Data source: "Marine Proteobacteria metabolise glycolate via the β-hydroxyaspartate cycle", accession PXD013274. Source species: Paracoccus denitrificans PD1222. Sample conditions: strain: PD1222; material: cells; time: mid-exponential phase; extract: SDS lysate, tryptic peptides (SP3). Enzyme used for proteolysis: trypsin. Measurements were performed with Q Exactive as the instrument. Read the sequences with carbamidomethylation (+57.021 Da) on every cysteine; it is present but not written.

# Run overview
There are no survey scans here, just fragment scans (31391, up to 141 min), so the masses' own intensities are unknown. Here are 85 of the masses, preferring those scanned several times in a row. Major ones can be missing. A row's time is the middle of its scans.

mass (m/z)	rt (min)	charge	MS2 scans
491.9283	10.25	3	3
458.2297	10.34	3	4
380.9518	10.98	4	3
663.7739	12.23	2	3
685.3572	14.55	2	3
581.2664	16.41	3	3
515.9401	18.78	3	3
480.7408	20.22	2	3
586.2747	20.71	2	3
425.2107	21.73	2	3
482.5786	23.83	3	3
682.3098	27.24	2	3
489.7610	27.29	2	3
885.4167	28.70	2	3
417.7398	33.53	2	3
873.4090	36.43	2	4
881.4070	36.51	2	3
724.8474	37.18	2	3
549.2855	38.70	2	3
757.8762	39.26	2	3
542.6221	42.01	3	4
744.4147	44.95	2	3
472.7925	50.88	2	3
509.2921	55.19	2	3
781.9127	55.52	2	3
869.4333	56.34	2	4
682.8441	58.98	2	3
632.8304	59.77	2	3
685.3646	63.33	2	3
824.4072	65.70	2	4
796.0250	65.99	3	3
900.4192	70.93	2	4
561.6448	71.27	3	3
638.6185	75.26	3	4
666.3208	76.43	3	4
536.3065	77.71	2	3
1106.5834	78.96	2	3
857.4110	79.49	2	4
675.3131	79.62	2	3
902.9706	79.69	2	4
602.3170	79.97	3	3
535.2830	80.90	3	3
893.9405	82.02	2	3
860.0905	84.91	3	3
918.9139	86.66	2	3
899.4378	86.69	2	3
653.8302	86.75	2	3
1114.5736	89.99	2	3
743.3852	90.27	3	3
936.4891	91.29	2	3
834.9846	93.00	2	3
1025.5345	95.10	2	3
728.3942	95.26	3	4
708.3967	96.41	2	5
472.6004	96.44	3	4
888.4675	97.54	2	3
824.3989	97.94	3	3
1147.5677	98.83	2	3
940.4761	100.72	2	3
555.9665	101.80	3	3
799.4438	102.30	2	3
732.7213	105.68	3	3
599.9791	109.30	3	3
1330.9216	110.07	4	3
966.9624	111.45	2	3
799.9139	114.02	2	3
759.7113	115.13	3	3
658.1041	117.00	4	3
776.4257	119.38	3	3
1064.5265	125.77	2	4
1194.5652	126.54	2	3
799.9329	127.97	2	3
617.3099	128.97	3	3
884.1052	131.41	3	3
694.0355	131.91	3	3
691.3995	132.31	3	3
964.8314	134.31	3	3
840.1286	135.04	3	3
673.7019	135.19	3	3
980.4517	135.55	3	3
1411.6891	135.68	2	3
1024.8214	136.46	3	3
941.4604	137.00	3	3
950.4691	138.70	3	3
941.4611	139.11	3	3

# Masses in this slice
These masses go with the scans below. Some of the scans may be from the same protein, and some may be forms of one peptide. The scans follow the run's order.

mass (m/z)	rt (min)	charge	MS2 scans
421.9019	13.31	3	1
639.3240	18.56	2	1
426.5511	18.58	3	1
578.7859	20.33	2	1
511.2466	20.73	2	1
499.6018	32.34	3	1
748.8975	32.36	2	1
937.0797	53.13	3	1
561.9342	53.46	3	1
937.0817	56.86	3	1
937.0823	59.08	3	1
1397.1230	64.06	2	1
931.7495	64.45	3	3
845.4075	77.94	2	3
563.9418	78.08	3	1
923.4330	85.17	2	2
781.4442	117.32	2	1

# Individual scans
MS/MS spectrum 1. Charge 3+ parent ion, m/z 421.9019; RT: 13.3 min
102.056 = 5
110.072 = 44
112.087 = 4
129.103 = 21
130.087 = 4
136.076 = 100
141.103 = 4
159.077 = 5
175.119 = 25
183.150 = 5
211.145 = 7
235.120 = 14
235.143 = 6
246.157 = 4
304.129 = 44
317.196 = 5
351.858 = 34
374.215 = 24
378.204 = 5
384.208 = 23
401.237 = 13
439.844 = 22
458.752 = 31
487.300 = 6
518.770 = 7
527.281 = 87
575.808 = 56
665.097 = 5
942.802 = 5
Potential peptides:
1) LPHDRGTLGAAR, 0.99
Source protein: Peptidyl-prolyl cis-trans isomerase (Pden_1917, A1B3B7)
Fragment assignments: 110.07 [imm(H)]; 112.09 [imm(R-NH3)]; 159.08 [int GT]; 175.12 [y1]; 183.15 [a2]; 211.15 [b2]; 235.12 [int PH]; 246.16 [y2]; 317.20 [y3]; 351.86 [y10³⁺]; 374.22 [y4]; 384.21 [y11³⁺]; 401.24 [y8²⁺]; 458.75 [y9²⁺]; 487.30 [y5]; 518.77 [y10-NH3²⁺]; 527.28 [y10²⁺]; 575.81 [y11²⁺]

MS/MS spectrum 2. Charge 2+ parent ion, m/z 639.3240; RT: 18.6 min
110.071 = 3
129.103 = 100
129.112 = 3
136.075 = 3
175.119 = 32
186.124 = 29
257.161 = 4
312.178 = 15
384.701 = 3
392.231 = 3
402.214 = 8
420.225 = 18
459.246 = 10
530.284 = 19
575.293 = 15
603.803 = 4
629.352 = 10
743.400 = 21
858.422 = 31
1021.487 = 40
Potential peptides:
1) AGKYDNVAFHR, 0.99
Source protein: Peptidyl-prolyl cis-trans isomerase (Pden_1917, A1B3B7)
Fragment assignments: 110.07 [imm(H)]; 129.11 [imm(R)]; 136.08 [imm(Y)]; 175.12 [y1]; 186.12 [int GK]; 257.16 [b3]; 312.18 [y2]; 392.23 [a4]; 402.21 [b4-H2O]; 420.23 [b4]; 459.25 [y3]; 530.28 [y4]; 575.29 [y9²⁺]; 603.80 [y10²⁺]; 629.35 [y5]; 743.40 [y6]; 858.42 [y7]; 1021.49 [y8]

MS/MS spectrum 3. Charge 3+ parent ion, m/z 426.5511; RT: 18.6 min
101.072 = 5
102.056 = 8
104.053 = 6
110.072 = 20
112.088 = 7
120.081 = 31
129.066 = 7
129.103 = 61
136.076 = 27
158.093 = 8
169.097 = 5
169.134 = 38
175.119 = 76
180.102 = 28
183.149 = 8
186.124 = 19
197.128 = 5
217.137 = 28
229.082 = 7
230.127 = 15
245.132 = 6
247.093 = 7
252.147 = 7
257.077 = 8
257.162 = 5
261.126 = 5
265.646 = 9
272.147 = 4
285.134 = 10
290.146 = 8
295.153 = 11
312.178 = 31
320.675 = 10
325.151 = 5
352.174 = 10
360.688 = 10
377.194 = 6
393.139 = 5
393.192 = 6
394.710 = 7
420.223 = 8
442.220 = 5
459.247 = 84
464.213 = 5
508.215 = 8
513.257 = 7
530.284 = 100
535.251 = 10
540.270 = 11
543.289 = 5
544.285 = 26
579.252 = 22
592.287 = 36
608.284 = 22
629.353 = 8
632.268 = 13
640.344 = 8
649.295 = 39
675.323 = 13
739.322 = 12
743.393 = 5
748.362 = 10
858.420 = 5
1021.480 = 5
The same neutral mass as scan 2, at another charge and at about the same time. The peaks in common include scan 2's y1, y2, y3, y4, y5, y6, y7 and y8.
Potential peptides:
1) AGKYDNVAFHR, 0.99
Source protein: Peptidyl-prolyl cis-trans isomerase (Pden_1917, A1B3B7)
Fragment assignments: 101.07 [a2]; 110.07 [imm(H)]; 112.09 [imm(R-NH3)]; 120.08 [imm(F)]; 129.07 [b2]; 136.08 [imm(Y)]; 158.09 [y1-NH3]; 175.12 [y1]; 186.12 [int GK]; 230.13 [y3²⁺]; 257.16 [b3]; 265.65 [y4²⁺]; 285.13 [int FH]; 295.15 [y2-NH3]; 312.18 [y2]; 325.15 [b6²⁺]; 393.14 [int YDN]; 420.22 [b4]; 442.22 [y3-NH3]; 459.25 [y3]; 464.21 [int GKYD]; 513.26 [y4-NH3]; 530.28 [y4]; 535.25 [b5]; 629.35 [y5]; 632.27 [b6-NH3]; 649.30 [b6]; 743.39 [y6]; 748.36 [b7]; 858.42 [y7]; 1021.48 [y8]

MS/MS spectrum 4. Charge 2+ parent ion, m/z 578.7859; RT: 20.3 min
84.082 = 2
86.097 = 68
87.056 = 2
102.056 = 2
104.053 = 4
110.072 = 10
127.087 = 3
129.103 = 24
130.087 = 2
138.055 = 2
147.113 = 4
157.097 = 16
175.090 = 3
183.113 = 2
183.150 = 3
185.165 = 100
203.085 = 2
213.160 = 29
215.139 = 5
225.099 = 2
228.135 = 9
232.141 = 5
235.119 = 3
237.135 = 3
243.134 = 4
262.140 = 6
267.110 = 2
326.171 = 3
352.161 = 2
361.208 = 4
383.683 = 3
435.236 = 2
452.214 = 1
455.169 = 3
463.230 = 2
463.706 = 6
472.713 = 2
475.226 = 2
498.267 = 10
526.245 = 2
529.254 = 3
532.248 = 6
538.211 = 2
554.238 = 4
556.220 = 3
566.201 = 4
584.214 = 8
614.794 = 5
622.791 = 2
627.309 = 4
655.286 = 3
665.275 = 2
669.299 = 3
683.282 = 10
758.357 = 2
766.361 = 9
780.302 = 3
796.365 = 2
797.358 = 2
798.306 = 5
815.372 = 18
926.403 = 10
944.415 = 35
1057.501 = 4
Potential peptides:
1) VIEGMEHVDK, 0.99
Source protein: Peptidyl-prolyl cis-trans isomerase (Pden_1917, A1B3B7)
Fragment assignments: 84.08 [imm(K-NH3)]; 86.10 [imm(L/I)]; 102.06 [imm(E)]; 104.05 [imm(M)]; 110.07 [imm(H)]; 129.10 [y1-H2O]; 130.09 [y1-NH3]; 147.11 [y1]; 185.17 [a2]; 213.16 [b2]; 215.14 [int IE-CO]; 237.14 [int HV]; 243.13 [int IE]; 262.14 [y2]; 267.11 [int EH]; 352.16 [int HVD]; 361.21 [y3]; 455.17 [int GMEH]; 463.71 [y8-H2O²⁺]; 472.71 [y8²⁺]; 498.27 [y4]; 529.25 [y9²⁺]; 627.31 [y5]; 758.36 [y6]; 796.37 [b7]; 797.36 [y7-H2O]; 815.37 [y7]; 926.40 [y8-H2O]; 944.42 [y8]; 1057.50 [y9]

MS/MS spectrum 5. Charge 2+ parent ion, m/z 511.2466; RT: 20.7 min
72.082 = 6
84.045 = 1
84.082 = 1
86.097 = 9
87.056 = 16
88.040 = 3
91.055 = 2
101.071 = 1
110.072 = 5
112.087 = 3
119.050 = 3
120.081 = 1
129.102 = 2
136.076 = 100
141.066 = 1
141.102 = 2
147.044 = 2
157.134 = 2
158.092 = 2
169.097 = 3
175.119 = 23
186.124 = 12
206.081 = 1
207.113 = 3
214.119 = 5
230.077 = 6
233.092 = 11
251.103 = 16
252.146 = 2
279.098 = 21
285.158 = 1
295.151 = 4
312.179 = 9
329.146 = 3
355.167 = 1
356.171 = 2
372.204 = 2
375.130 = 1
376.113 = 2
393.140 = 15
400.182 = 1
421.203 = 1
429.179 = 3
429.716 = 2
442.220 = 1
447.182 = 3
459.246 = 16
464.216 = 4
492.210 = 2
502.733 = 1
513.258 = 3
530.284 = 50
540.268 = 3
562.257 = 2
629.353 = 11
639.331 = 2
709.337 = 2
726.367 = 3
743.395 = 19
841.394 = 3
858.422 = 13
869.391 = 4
Against scan 3, this peptide measures about 256.15 Da lighter. Recurring here: that scan's y1, y2, y3, y4, y5, y6 and y7. Shifted by that mass: scan 3's b5 to 279.10 (b2 here), b6 to 393.14 (b3 here), b7 to 492.21 (b4 here).
Potential peptides:
1) YDNVAFHR, 0.99
Source protein: Peptidyl-prolyl cis-trans isomerase (Pden_1917, A1B3B7)
Fragment assignments: 72.08 [imm(V)]; 87.06 [imm(N)]; 88.04 [imm(D)]; 110.07 [imm(H)]; 112.09 [imm(R-NH3)]; 120.08 [imm(F)]; 136.08 [imm(Y)]; 158.09 [y1-NH3]; 175.12 [y1]; 186.12 [int NV-CO]; 214.12 [int NV]; 230.08 [int DN]; 251.10 [a2]; 279.10 [b2]; 285.16 [int NVA]; 295.15 [y2-NH3]; 312.18 [y2]; 329.15 [int DNV]; 356.17 [int AFH]; 372.20 [y6²⁺]; 375.13 [b3-H2O]; 376.11 [b3-NH3]; 393.14 [b3]; 400.18 [int DNVA]; 421.20 [y7-NH3²⁺]; 429.72 [y7²⁺]; 442.22 [y3-NH3]; 459.25 [y3]; 464.22 [a4]; 492.21 [b4]; 502.73 [parent-NH3²⁺]; 513.26 [y4-NH3]; 530.28 [y4]; 629.35 [y5]; 726.37 [y6-NH3]; 743.40 [y6]; 841.39 [y7-NH3]; 858.42 [y7]

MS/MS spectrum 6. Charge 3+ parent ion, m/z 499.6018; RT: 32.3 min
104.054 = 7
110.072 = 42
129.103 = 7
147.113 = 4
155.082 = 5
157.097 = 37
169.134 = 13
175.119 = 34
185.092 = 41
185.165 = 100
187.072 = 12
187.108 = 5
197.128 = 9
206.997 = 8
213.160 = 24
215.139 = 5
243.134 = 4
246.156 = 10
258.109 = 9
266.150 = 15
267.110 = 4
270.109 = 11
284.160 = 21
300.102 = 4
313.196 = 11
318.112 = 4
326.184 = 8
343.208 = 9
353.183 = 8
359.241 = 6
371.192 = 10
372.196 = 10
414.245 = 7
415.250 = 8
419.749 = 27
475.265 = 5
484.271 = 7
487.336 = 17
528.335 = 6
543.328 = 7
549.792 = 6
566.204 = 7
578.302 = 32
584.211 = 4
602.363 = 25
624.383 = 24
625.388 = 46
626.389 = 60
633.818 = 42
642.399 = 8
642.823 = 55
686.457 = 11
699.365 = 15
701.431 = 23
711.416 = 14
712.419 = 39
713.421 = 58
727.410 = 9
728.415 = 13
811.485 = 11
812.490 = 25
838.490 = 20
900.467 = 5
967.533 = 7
Against scan 4, the neutral mass is about 340.23 Da heavier. Recurring here: that scan's b2. Shifted by that mass: scan 4's y1 to 487.34 (y4 here), y2 to 602.36 (y5 here), y3 to 701.43 (y6 here), y4 to 838.49 (y7 here), y5 to 967.53 (y8 here).
Potential peptides:
1) VIEGMEHVDKIAR, 0.99
Source protein: Peptidyl-prolyl cis-trans isomerase (Pden_1917, A1B3B7)
Fragment assignments: 104.05 [imm(M)]; 110.07 [imm(H)]; 175.12 [y1]; 185.17 [a2]; 187.07 [int EG]; 213.16 [b2]; 215.14 [int IE-CO]; 243.13 [int IE]; 246.16 [y2]; 267.11 [int EH]; 300.10 [int EGM-H2O]; 318.11 [int EGM]; 359.24 [y3]; 419.75 [y7²⁺]; 475.27 [y8-H2O²⁺]; 484.27 [y8²⁺]; 487.34 [y4]; 549.79 [y9²⁺]; 578.30 [y10²⁺]; 602.36 [y5]; 633.82 [y11-H2O²⁺]; 642.82 [y11²⁺]; 699.37 [y12²⁺]; 701.43 [y6]; 838.49 [y7]; 967.53 [y8]

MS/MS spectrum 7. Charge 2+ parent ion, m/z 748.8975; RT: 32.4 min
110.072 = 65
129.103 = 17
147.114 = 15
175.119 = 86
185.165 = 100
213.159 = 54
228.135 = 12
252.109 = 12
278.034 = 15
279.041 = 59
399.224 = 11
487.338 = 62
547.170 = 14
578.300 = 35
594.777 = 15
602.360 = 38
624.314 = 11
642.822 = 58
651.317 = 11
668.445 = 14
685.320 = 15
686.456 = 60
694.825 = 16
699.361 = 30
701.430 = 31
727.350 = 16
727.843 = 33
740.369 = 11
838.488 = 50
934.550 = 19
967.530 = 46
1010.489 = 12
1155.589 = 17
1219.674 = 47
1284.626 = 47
Same neutral mass as scan 6, at another charge and at about the same time. Shared peaks include that scan's y4, y5, y6, y7, y8, y10²⁺, y11²⁺ and y12²⁺.
Potential peptides:
1) VIEGMEHVDKIAR, 0.99
Source protein: Peptidyl-prolyl cis-trans isomerase (Pden_1917, A1B3B7)
Fragment assignments: 110.07 [imm(H)]; 175.12 [y1]; 185.17 [a2]; 213.16 [b2]; 399.22 [b4]; 487.34 [y4]; 578.30 [y10²⁺]; 602.36 [y5]; 642.82 [y11²⁺]; 699.36 [y12²⁺]; 701.43 [y6]; 838.49 [y7]; 967.53 [y8]; 1155.59 [y10]; 1284.63 [y11]

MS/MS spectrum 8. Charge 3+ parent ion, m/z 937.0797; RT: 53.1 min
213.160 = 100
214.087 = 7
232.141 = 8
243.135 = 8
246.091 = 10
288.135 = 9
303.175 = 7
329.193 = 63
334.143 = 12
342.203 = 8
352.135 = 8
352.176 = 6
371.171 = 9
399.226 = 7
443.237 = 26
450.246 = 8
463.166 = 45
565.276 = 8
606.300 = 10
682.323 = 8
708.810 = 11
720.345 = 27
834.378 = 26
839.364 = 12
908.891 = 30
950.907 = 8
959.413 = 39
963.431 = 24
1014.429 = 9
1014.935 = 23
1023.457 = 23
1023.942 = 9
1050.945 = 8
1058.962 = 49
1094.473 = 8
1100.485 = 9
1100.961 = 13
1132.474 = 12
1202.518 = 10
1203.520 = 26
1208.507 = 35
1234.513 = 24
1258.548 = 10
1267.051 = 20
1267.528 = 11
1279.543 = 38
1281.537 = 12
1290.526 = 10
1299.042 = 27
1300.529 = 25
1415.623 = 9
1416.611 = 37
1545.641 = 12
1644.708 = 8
Potential peptides:
1) VIEGFM[Oxidation]AQTGDVEHANMENNYNPGR, 0.99
Source protein: Peptidyl-prolyl cis-trans isomerase (Pden_1917, A1B3B7)
Fragment assignments: 213.16 [b2]; 232.14 [y2]; 243.14 [int IE]; 246.09 [int NM]; 329.19 [y3]; 334.14 [int EGF]; 342.20 [b3]; 352.14 [int GFM[Oxidation]]; 399.23 [b4]; 443.24 [y4]; 606.30 [y5]; 708.81 [y12²⁺]; 720.35 [y6]; 834.38 [y7]; 908.89 [y16²⁺]; 950.91 [y17-NH3²⁺]; 959.41 [y17²⁺]; 963.43 [y8]; 1014.43 [y18-H2O²⁺]; 1014.94 [y18-NH3²⁺]; 1058.96 [y19²⁺]; 1094.47 [y9]; 1100.49 [y20-CH4SO²⁺]; 1132.47 [y20²⁺]; 1202.52 [y22-CH4SO²⁺]; 1208.51 [y10]; 1234.51 [y22²⁺]; 1267.05 [y23-CH4SO²⁺]; 1279.54 [y11]; 1290.53 [y23-NH3²⁺]; 1299.04 [y23²⁺]; 1416.61 [y12]; 1545.64 [y13]; 1644.71 [y14]

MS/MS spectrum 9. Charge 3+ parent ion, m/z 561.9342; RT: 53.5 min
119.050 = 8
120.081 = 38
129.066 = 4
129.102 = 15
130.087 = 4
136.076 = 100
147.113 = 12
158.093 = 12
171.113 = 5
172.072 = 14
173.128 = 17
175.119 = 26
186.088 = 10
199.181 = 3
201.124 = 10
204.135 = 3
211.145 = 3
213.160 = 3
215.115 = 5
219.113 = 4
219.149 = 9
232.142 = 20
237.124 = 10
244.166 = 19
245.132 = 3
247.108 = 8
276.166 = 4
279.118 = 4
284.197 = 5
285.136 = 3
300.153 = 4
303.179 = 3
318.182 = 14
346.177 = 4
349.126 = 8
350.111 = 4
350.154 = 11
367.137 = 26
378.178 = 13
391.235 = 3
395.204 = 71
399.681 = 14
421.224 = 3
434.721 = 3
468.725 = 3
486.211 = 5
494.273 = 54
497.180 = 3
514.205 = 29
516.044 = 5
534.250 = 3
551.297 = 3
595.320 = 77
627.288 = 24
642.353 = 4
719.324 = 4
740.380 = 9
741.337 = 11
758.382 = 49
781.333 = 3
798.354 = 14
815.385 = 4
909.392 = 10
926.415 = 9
Potential peptides:
1) DNHFLNGQYTVYGR, 0.99
Source protein: Peptidyl-prolyl cis-trans isomerase (Pden_1917, A1B3B7)
Fragment assignments: 120.08 [imm(F)]; 136.08 [imm(Y)]; 158.09 [y1-NH3]; 172.07 [int NG]; 173.13 [int TV-CO]; 175.12 [y1]; 186.09 [int GQ]; 201.12 [int TV]; 215.12 [y2-NH3]; 232.14 [y2]; 285.14 [int HF]; 349.13 [b3-H2O]; 350.11 [b3-NH3]; 367.14 [b3]; 378.18 [y3-NH3]; 395.20 [y3]; 399.68 [b7²⁺]; 434.72 [y7-H2O²⁺]; 486.21 [a4]; 494.27 [y4]; 497.18 [b4-NH3]; 514.21 [b4]; 595.32 [y5]; 627.29 [b5]; 740.38 [y6-H2O]; 741.34 [b6]; 758.38 [y6]; 781.33 [b7-NH3]; 798.35 [b7]; 909.39 [b8-NH3]; 926.42 [b8]

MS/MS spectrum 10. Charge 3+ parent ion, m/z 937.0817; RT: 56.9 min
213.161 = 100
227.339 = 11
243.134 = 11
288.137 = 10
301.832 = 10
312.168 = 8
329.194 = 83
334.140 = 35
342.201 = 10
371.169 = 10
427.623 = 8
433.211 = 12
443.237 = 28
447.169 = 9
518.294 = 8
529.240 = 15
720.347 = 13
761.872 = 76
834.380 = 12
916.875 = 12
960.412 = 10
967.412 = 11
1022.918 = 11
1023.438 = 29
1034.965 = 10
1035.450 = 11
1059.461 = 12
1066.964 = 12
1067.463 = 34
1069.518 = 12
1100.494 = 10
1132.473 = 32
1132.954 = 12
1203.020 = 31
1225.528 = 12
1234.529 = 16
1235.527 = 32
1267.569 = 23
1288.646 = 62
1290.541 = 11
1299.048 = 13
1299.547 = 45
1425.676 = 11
Same precursor as scan 8, but 4 min later. A modification may sit on another residue here, which would move the fragments between the two sites. Recurring here: that scan's b3, y3, y4, y6, y7, y20²⁺, y22²⁺ and y23²⁺.
Potential peptides:
1) VIEGFMAQTGDVEHANM[Oxidation]ENNYNPGR, 0.90
Source protein: Peptidyl-prolyl cis-trans isomerase (Pden_1917, A1B3B7)
Fragment assignments: 213.16 [b2]; 243.13 [int IE]; 312.17 [y3-NH3]; 329.19 [y3]; 334.14 [int EGF]; 342.20 [b3]; 443.24 [y4]; 720.35 [y6]; 834.38 [y7]; 916.88 [y16²⁺]; 967.41 [y17²⁺]; 1022.92 [y18-NH3²⁺]; 1034.97 [y19-CH4SO²⁺]; 1066.96 [y19²⁺]; 1132.47 [y20²⁺]; 1225.53 [y22-H2O²⁺]; 1234.53 [y22²⁺]; 1290.54 [y23-NH3²⁺]; 1299.05 [y23²⁺]

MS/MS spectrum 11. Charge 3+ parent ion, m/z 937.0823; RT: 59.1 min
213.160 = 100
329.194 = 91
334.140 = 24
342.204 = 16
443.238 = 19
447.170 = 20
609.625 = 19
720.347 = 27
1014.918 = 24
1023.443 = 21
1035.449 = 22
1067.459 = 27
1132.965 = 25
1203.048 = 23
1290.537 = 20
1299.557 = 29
The same precursor as scan 10, but 2 min later. A modification may sit on another residue here, which would move the fragments between the two sites. The peaks in common include scan 10's b2, b3, y3, y4 and y6.
Potential peptides:
1) VIEGFM[Oxidation]AQTGDVEHANMENNYNPGR, 0.65
2) VIEGFMAQTGDVEHANM[Oxidation]ENNYNPGR, 0.25
Localization is not certain.
Source protein: Peptidyl-prolyl cis-trans isomerase (Pden_1917, A1B3B7)
Fragment assignments for the first candidate: 213.16 [b2]; 329.19 [y3]; 334.14 [int EGF]; 342.20 [b3]; 443.24 [y4]; 720.35 [y6]; 1023.44 [y18²⁺]; 1290.54 [y23-NH3²⁺]

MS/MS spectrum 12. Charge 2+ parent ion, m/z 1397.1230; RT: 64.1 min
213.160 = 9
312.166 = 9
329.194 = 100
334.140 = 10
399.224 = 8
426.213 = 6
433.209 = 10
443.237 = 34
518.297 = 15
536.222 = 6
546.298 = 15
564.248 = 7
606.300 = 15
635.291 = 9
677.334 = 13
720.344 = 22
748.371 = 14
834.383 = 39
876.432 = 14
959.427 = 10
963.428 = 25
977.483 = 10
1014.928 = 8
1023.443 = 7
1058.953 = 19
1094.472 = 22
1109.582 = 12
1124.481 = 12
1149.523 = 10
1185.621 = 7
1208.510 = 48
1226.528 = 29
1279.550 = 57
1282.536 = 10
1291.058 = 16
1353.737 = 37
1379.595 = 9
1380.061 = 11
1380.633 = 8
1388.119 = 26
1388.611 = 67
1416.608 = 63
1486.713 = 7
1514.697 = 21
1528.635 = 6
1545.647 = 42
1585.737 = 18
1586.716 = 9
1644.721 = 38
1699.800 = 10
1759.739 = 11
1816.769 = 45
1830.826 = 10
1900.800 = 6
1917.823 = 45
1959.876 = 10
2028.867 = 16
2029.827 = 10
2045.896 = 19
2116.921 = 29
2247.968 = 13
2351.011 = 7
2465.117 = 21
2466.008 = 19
Compared with scan 8, the neutral mass is about 15.99 Da lighter. Recurring here: scan 8's y8, y9, y10, y11, y12, y13, y14 and y19²⁺. Shifted by that mass, divided by the ion's charge: that scan's y20²⁺ to 1124.48, y22²⁺ to 1226.53, y23²⁺ to 1291.06.
Potential peptides:
1) VIEGFMAQTGDVEHANMENNYNPGR, 0.99
Source protein: Peptidyl-prolyl cis-trans isomerase (Pden_1917, A1B3B7)
Fragment assignments: 213.16 [b2]; 312.17 [y3-NH3]; 329.19 [y3]; 334.14 [int EGF]; 399.22 [b4]; 426.21 [y4-NH3]; 443.24 [y4]; 518.30 [a5]; 546.30 [b5]; 606.30 [y5]; 677.33 [b6]; 720.34 [y6]; 748.37 [b7]; 834.38 [y7]; 876.43 [b8]; 963.43 [y8]; 977.48 [b9]; 1014.93 [y18-NH3²⁺]; 1023.44 [y18²⁺]; 1058.95 [y19²⁺]; 1094.47 [y9]; 1124.48 [y20²⁺]; 1149.52 [b11]; 1208.51 [y10]; 1226.53 [y22²⁺]; 1279.55 [y11]; 1282.54 [y23-NH3²⁺]; 1291.06 [y23²⁺]; 1388.12 [parent-H2O²⁺]; 1388.61 [parent-NH3²⁺]; 1416.61 [y12]; 1514.70 [b14]; 1528.64 [y13-NH3]; 1545.65 [y13]; 1585.74 [b15]; 1644.72 [y14]; 1759.74 [y15]; 1816.77 [y16]; 1830.83 [b17]; 1900.80 [y17-NH3]; 1917.82 [y17]; 1959.88 [b18]; 2028.87 [y18-NH3]; 2045.90 [y18]; 2116.92 [y19]; 2247.97 [y20]; 2351.01 [b21]

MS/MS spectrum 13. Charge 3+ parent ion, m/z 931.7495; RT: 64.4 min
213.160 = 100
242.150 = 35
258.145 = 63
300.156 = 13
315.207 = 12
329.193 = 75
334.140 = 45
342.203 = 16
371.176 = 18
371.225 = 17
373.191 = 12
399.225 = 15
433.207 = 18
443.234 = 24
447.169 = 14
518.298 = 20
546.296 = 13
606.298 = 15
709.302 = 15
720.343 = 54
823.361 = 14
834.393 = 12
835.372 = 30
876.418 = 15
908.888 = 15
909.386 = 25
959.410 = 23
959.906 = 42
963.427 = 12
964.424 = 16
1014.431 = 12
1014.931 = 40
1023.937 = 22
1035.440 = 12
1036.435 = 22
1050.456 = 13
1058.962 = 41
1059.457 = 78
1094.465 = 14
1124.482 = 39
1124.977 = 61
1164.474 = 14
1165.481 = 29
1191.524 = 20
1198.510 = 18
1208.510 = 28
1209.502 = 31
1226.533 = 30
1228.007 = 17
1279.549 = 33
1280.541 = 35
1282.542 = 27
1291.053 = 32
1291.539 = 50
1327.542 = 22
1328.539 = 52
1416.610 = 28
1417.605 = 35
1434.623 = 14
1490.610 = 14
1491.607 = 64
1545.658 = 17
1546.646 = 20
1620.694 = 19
Same neutral mass as scan 12, in a different charge state and at about the same time. Recurring here: scan 12's y10, y11, y12, y13, y19²⁺, y20²⁺, y22²⁺ and y23²⁺.
Potential peptides:
1) VIEGFMAQTGDVEHANMENNYNPGR, 0.99
Source protein: Peptidyl-prolyl cis-trans isomerase (Pden_1917, A1B3B7)
Fragment assignments: 213.16 [b2]; 300.16 [int IEG]; 329.19 [y3]; 334.14 [int EGF]; 342.20 [b3]; 399.23 [b4]; 443.23 [y4]; 518.30 [a5]; 546.30 [b5]; 606.30 [y5]; 720.34 [y6]; 834.39 [y7]; 876.42 [b8]; 908.89 [y16²⁺]; 909.39 [y16²⁺ isotope]; 959.41 [y17²⁺]; 959.91 [y17²⁺ isotope]; 963.43 [y8]; 1014.43 [y18-H2O²⁺]; 1014.93 [y18-NH3²⁺]; 1050.46 [y19-NH3²⁺]; 1058.96 [y19²⁺]; 1059.46 [y19²⁺ isotope]; 1094.47 [y9]; 1124.48 [y20²⁺]; 1124.98 [y20²⁺ isotope]; 1208.51 [y10]; 1226.53 [y22²⁺]; 1279.55 [y11]; 1280.54 [y11 isotope]; 1282.54 [y23-NH3²⁺]; 1291.05 [y23²⁺]; 1416.61 [y12]; 1417.61 [y12 isotope]; 1545.66 [y13]

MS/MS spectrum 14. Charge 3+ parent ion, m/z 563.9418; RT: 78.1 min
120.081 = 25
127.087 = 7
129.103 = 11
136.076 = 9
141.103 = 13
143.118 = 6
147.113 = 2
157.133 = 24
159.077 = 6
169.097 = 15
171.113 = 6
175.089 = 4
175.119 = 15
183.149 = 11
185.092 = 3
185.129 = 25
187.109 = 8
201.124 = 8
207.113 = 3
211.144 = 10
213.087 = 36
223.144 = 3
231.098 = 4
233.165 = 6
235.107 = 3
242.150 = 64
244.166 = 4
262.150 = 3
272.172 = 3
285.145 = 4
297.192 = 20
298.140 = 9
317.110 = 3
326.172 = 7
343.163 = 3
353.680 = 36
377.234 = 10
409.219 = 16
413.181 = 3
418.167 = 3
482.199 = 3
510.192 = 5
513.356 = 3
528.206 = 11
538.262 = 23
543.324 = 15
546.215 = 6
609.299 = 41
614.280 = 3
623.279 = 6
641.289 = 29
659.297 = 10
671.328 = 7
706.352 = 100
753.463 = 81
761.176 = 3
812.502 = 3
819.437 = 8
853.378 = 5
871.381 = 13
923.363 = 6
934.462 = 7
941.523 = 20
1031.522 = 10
Potential peptides:
1) AGTGGSDLPDLPAEFSR, 0.99
Source protein: Peptidyl-prolyl cis-trans isomerase (Pden_1917, A1B3B7)
Fragment assignments: 120.08 [imm(F)]; 141.10 [int PA-CO]; 159.08 [int GT]; 169.10 [int PA]; 175.12 [y1]; 183.15 [int LP-CO]; 185.09 [int PD-CO]; 207.11 [int FS-CO]; 211.14 [int LP]; 213.09 [int PD]; 235.11 [int FS]; 262.15 [y2]; 298.14 [int PAE]; 317.11 [int GGSD]; 326.17 [int DLP]; 353.68 [y6²⁺]; 409.22 [y3]; 413.18 [b6-H2O]; 528.21 [b7-H2O]; 538.26 [y4]; 546.22 [b7]; 609.30 [y5]; 641.29 [b8-H2O]; 659.30 [b8]; 706.35 [y6]; 819.44 [y7]; 853.38 [b10-H2O]; 871.38 [b10]; 934.46 [y8]; 1031.52 [y9]
Probable second peptide in the scan: ALGMPIASLPR, charge 2, m/z 563.33; its peaks: 185.13 [b2]; 242.15 [b3]; 272.17 [y2]; 543.32 [y5]; 753.46 [y7]; 941.52 [y9]

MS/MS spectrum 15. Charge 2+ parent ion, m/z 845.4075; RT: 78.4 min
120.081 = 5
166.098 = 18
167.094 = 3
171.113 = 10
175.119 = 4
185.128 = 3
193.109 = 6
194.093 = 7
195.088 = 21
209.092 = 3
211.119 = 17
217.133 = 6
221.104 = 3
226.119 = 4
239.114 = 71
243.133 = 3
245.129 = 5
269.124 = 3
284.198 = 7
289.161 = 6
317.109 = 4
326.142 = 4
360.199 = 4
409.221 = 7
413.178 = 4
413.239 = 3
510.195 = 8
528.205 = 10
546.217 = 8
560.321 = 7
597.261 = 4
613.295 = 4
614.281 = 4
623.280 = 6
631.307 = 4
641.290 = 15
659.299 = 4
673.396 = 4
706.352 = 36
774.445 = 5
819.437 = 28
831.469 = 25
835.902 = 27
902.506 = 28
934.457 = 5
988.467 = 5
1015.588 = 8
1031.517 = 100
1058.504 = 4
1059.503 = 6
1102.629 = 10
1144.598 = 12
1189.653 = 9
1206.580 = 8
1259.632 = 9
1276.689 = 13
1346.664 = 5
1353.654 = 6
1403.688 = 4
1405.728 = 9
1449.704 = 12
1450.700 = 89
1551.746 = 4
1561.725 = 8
The same neutral mass as scan 14, at another charge and at about the same time. The peaks in common include scan 14's b7, b8, y1, y3, y6, y7, y8 and y9.
Potential peptides:
1) AGTGGSDLPDLPAEFSR, 0.99
Source protein: Peptidyl-prolyl cis-trans isomerase (Pden_1917, A1B3B7)
Fragment assignments: 120.08 [imm(F)]; 175.12 [y1]; 245.13 [y2-NH3]; 269.12 [b4-H2O]; 317.11 [int GGSD]; 326.14 [b5-H2O]; 409.22 [y3]; 413.18 [b6-H2O]; 528.21 [b7-H2O]; 546.22 [b7]; 631.31 [a8]; 641.29 [b8-H2O]; 659.30 [b8]; 706.35 [y6]; 819.44 [y7]; 934.46 [y8]; 1031.52 [y9]; 1144.60 [y10]; 1259.63 [y11]; 1346.66 [y12]; 1403.69 [y13]; 1561.73 [y15]
Probable second peptide in the scan: VAIESSSLAGTISLAGGR, charge 2, m/z 844.96; its peaks: 171.11 [b2]; 284.20 [b3]; 289.16 [y3]; 360.20 [y4]; 413.24 [b4]; 673.40 [y7]; 774.45 [y8]; 831.47 [y9]; 902.51 [y10]; 1015.59 [y11]; 1102.63 [y12]; 1189.65 [y13]; 1276.69 [y14]; 1405.73 [y15]

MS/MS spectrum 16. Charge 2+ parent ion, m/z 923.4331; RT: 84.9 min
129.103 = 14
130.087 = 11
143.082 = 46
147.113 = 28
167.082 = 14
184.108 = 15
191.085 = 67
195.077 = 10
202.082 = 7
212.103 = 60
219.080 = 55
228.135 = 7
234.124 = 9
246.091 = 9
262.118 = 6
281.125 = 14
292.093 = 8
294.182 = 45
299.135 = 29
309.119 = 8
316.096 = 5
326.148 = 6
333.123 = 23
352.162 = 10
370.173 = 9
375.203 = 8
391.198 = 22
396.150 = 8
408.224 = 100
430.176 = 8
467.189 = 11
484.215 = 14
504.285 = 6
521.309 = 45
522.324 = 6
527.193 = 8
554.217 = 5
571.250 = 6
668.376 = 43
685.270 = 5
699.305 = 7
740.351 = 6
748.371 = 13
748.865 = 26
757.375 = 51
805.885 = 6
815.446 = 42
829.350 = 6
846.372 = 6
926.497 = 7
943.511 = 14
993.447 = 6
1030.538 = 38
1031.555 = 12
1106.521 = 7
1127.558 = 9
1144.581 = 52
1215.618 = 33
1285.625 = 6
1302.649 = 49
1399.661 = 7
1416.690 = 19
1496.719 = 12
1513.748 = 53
Potential peptides:
1) SMNPNSANSQFFINFK, 0.99
Source protein: Peptidyl-prolyl cis-trans isomerase (Pden_1917, A1B3B7)
Fragment assignments: 129.10 [y1-H2O]; 130.09 [y1-NH3]; 147.11 [y1]; 184.11 [int NP-CO]; 191.09 [a2]; 202.08 [int NS]; 212.10 [int NP]; 219.08 [b2]; 228.14 [int IN]; 234.12 [int NF-CO]; 246.09 [int MN]; 262.12 [int NF]; 281.13 [int PNS-H2O]; 294.18 [y2]; 299.14 [int PNS]; 316.10 [b3-NH3]; 326.15 [int NPN]; 333.12 [b3]; 370.17 [int PNSA]; 375.20 [int FIN]; 391.20 [y3-NH3]; 408.22 [y3]; 430.18 [b4]; 484.22 [int PNSAN]; 504.29 [y4-NH3]; 521.31 [y4]; 527.19 [b5-NH3]; 571.25 [int PNSANS]; 668.38 [y5]; 748.37 [y13-H2O²⁺]; 748.87 [y13-NH3²⁺]; 757.38 [y13²⁺]; 805.89 [y14-NH3²⁺]; 815.45 [y6]; 943.51 [y7]; 1030.54 [y8]; 1127.56 [y9-NH3]; 1144.58 [y9]; 1215.62 [y10]; 1285.63 [y11-NH3]; 1302.65 [y11]; 1399.66 [y12-NH3]; 1416.69 [y12]; 1496.72 [y13-NH3]; 1513.75 [y13]

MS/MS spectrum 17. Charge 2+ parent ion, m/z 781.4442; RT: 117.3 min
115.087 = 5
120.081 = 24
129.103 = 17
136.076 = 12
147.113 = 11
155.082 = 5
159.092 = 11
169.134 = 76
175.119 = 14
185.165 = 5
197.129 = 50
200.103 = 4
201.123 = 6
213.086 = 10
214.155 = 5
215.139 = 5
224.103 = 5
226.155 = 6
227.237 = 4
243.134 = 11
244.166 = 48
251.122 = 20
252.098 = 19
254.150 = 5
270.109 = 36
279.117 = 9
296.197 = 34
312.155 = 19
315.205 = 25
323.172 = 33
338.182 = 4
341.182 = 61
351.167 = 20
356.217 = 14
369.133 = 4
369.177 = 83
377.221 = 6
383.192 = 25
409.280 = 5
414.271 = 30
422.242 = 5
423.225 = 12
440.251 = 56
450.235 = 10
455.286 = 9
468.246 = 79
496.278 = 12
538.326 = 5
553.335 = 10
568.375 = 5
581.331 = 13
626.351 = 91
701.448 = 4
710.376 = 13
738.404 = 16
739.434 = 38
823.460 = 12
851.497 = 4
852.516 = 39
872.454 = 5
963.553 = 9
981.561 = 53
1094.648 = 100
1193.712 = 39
Potential peptides:
1) DGPVVIELLPDVAPK, 0.99
Source protein: Peptidyl-prolyl cis-trans isomerase (Pden_1917, A1B3B7)
Fragment assignments: 129.10 [y1-H2O]; 147.11 [y1]; 155.08 [int GP]; 169.13 [int PV-CO]; 197.13 [int PV]; 213.09 [int PD]; 215.14 [int IE-CO]; 226.16 [y2-H2O]; 243.13 [int IE]; 244.17 [y2]; 252.10 [b3-H2O]; 254.15 [int GPV]; 270.11 [b3]; 296.20 [int PVV]; 312.16 [int PDV]; 315.21 [y3]; 341.18 [a4]; 351.17 [b4-H2O]; 356.22 [int IEL]; 369.18 [b4]; 383.19 [int PDVA]; 409.28 [int PVVI]; 414.27 [y4]; 440.25 [a5]; 450.24 [b5-H2O]; 455.29 [int VIEL]; 468.25 [b5]; 538.33 [int PVVIE]; 553.34 [a6]; 581.33 [b6]; 626.35 [y6]; 710.38 [b7]; 739.43 [y7]; 823.46 [b8]; 852.52 [y8]; 963.55 [y9-H2O]; 981.56 [y9]; 1094.65 [y10]; 1193.71 [y11]

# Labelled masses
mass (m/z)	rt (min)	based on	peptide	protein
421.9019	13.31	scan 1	LPHDRGTLGAAR	Peptidyl-prolyl cis-trans isomerase (A1B3B7)
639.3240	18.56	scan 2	AGKYDNVAFHR	Peptidyl-prolyl cis-trans isomerase (A1B3B7)
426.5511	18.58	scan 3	AGKYDNVAFHR	Peptidyl-prolyl cis-trans isomerase (A1B3B7)
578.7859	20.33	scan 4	VIEGMEHVDK	Peptidyl-prolyl cis-trans isomerase (A1B3B7)
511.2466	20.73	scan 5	YDNVAFHR	Peptidyl-prolyl cis-trans isomerase (A1B3B7)
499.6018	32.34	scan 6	VIEGMEHVDKIAR	Peptidyl-prolyl cis-trans isomerase (A1B3B7)
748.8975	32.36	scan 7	VIEGMEHVDKIAR	Peptidyl-prolyl cis-trans isomerase (A1B3B7)
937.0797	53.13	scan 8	VIEGFM[Oxidation]AQTGDVEHANMENNYNPGR	Peptidyl-prolyl cis-trans isomerase (A1B3B7)
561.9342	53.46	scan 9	DNHFLNGQYTVYGR	Peptidyl-prolyl cis-trans isomerase (A1B3B7)
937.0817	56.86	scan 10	VIEGFMAQTGDVEHANM[Oxidation]ENNYNPGR	Peptidyl-prolyl cis-trans isomerase (A1B3B7)
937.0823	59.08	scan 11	VIEGFM[Oxidation]AQTGDVEHANMENNYNPGR (site uncertain)	Peptidyl-prolyl cis-trans isomerase (A1B3B7)
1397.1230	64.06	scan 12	VIEGFMAQTGDVEHANMENNYNPGR	Peptidyl-prolyl cis-trans isomerase (A1B3B7)
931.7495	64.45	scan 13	VIEGFMAQTGDVEHANMENNYNPGR	Peptidyl-prolyl cis-trans isomerase (A1B3B7)
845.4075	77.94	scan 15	AGTGGSDLPDLPAEFSR	Peptidyl-prolyl cis-trans isomerase (A1B3B7)
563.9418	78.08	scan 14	AGTGGSDLPDLPAEFSR	Peptidyl-prolyl cis-trans isomerase (A1B3B7)
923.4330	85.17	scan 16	SMNPNSANSQFFINFK	Peptidyl-prolyl cis-trans isomerase (A1B3B7)
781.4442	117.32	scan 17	DGPVVIELLPDVAPK	Peptidyl-prolyl cis-trans isomerase (A1B3B7)

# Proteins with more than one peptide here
- Scans 1, 2, 3, 4, 5, 6, 7, 8, 9, 10, 11, 12, 13, 14, 15, 16 and 17: 10 peptides of Peptidyl-prolyl cis-trans isomerase (Pden_1917, A1B3B7). These scans cover residues 17-31 and 42-149 of its 169 residues.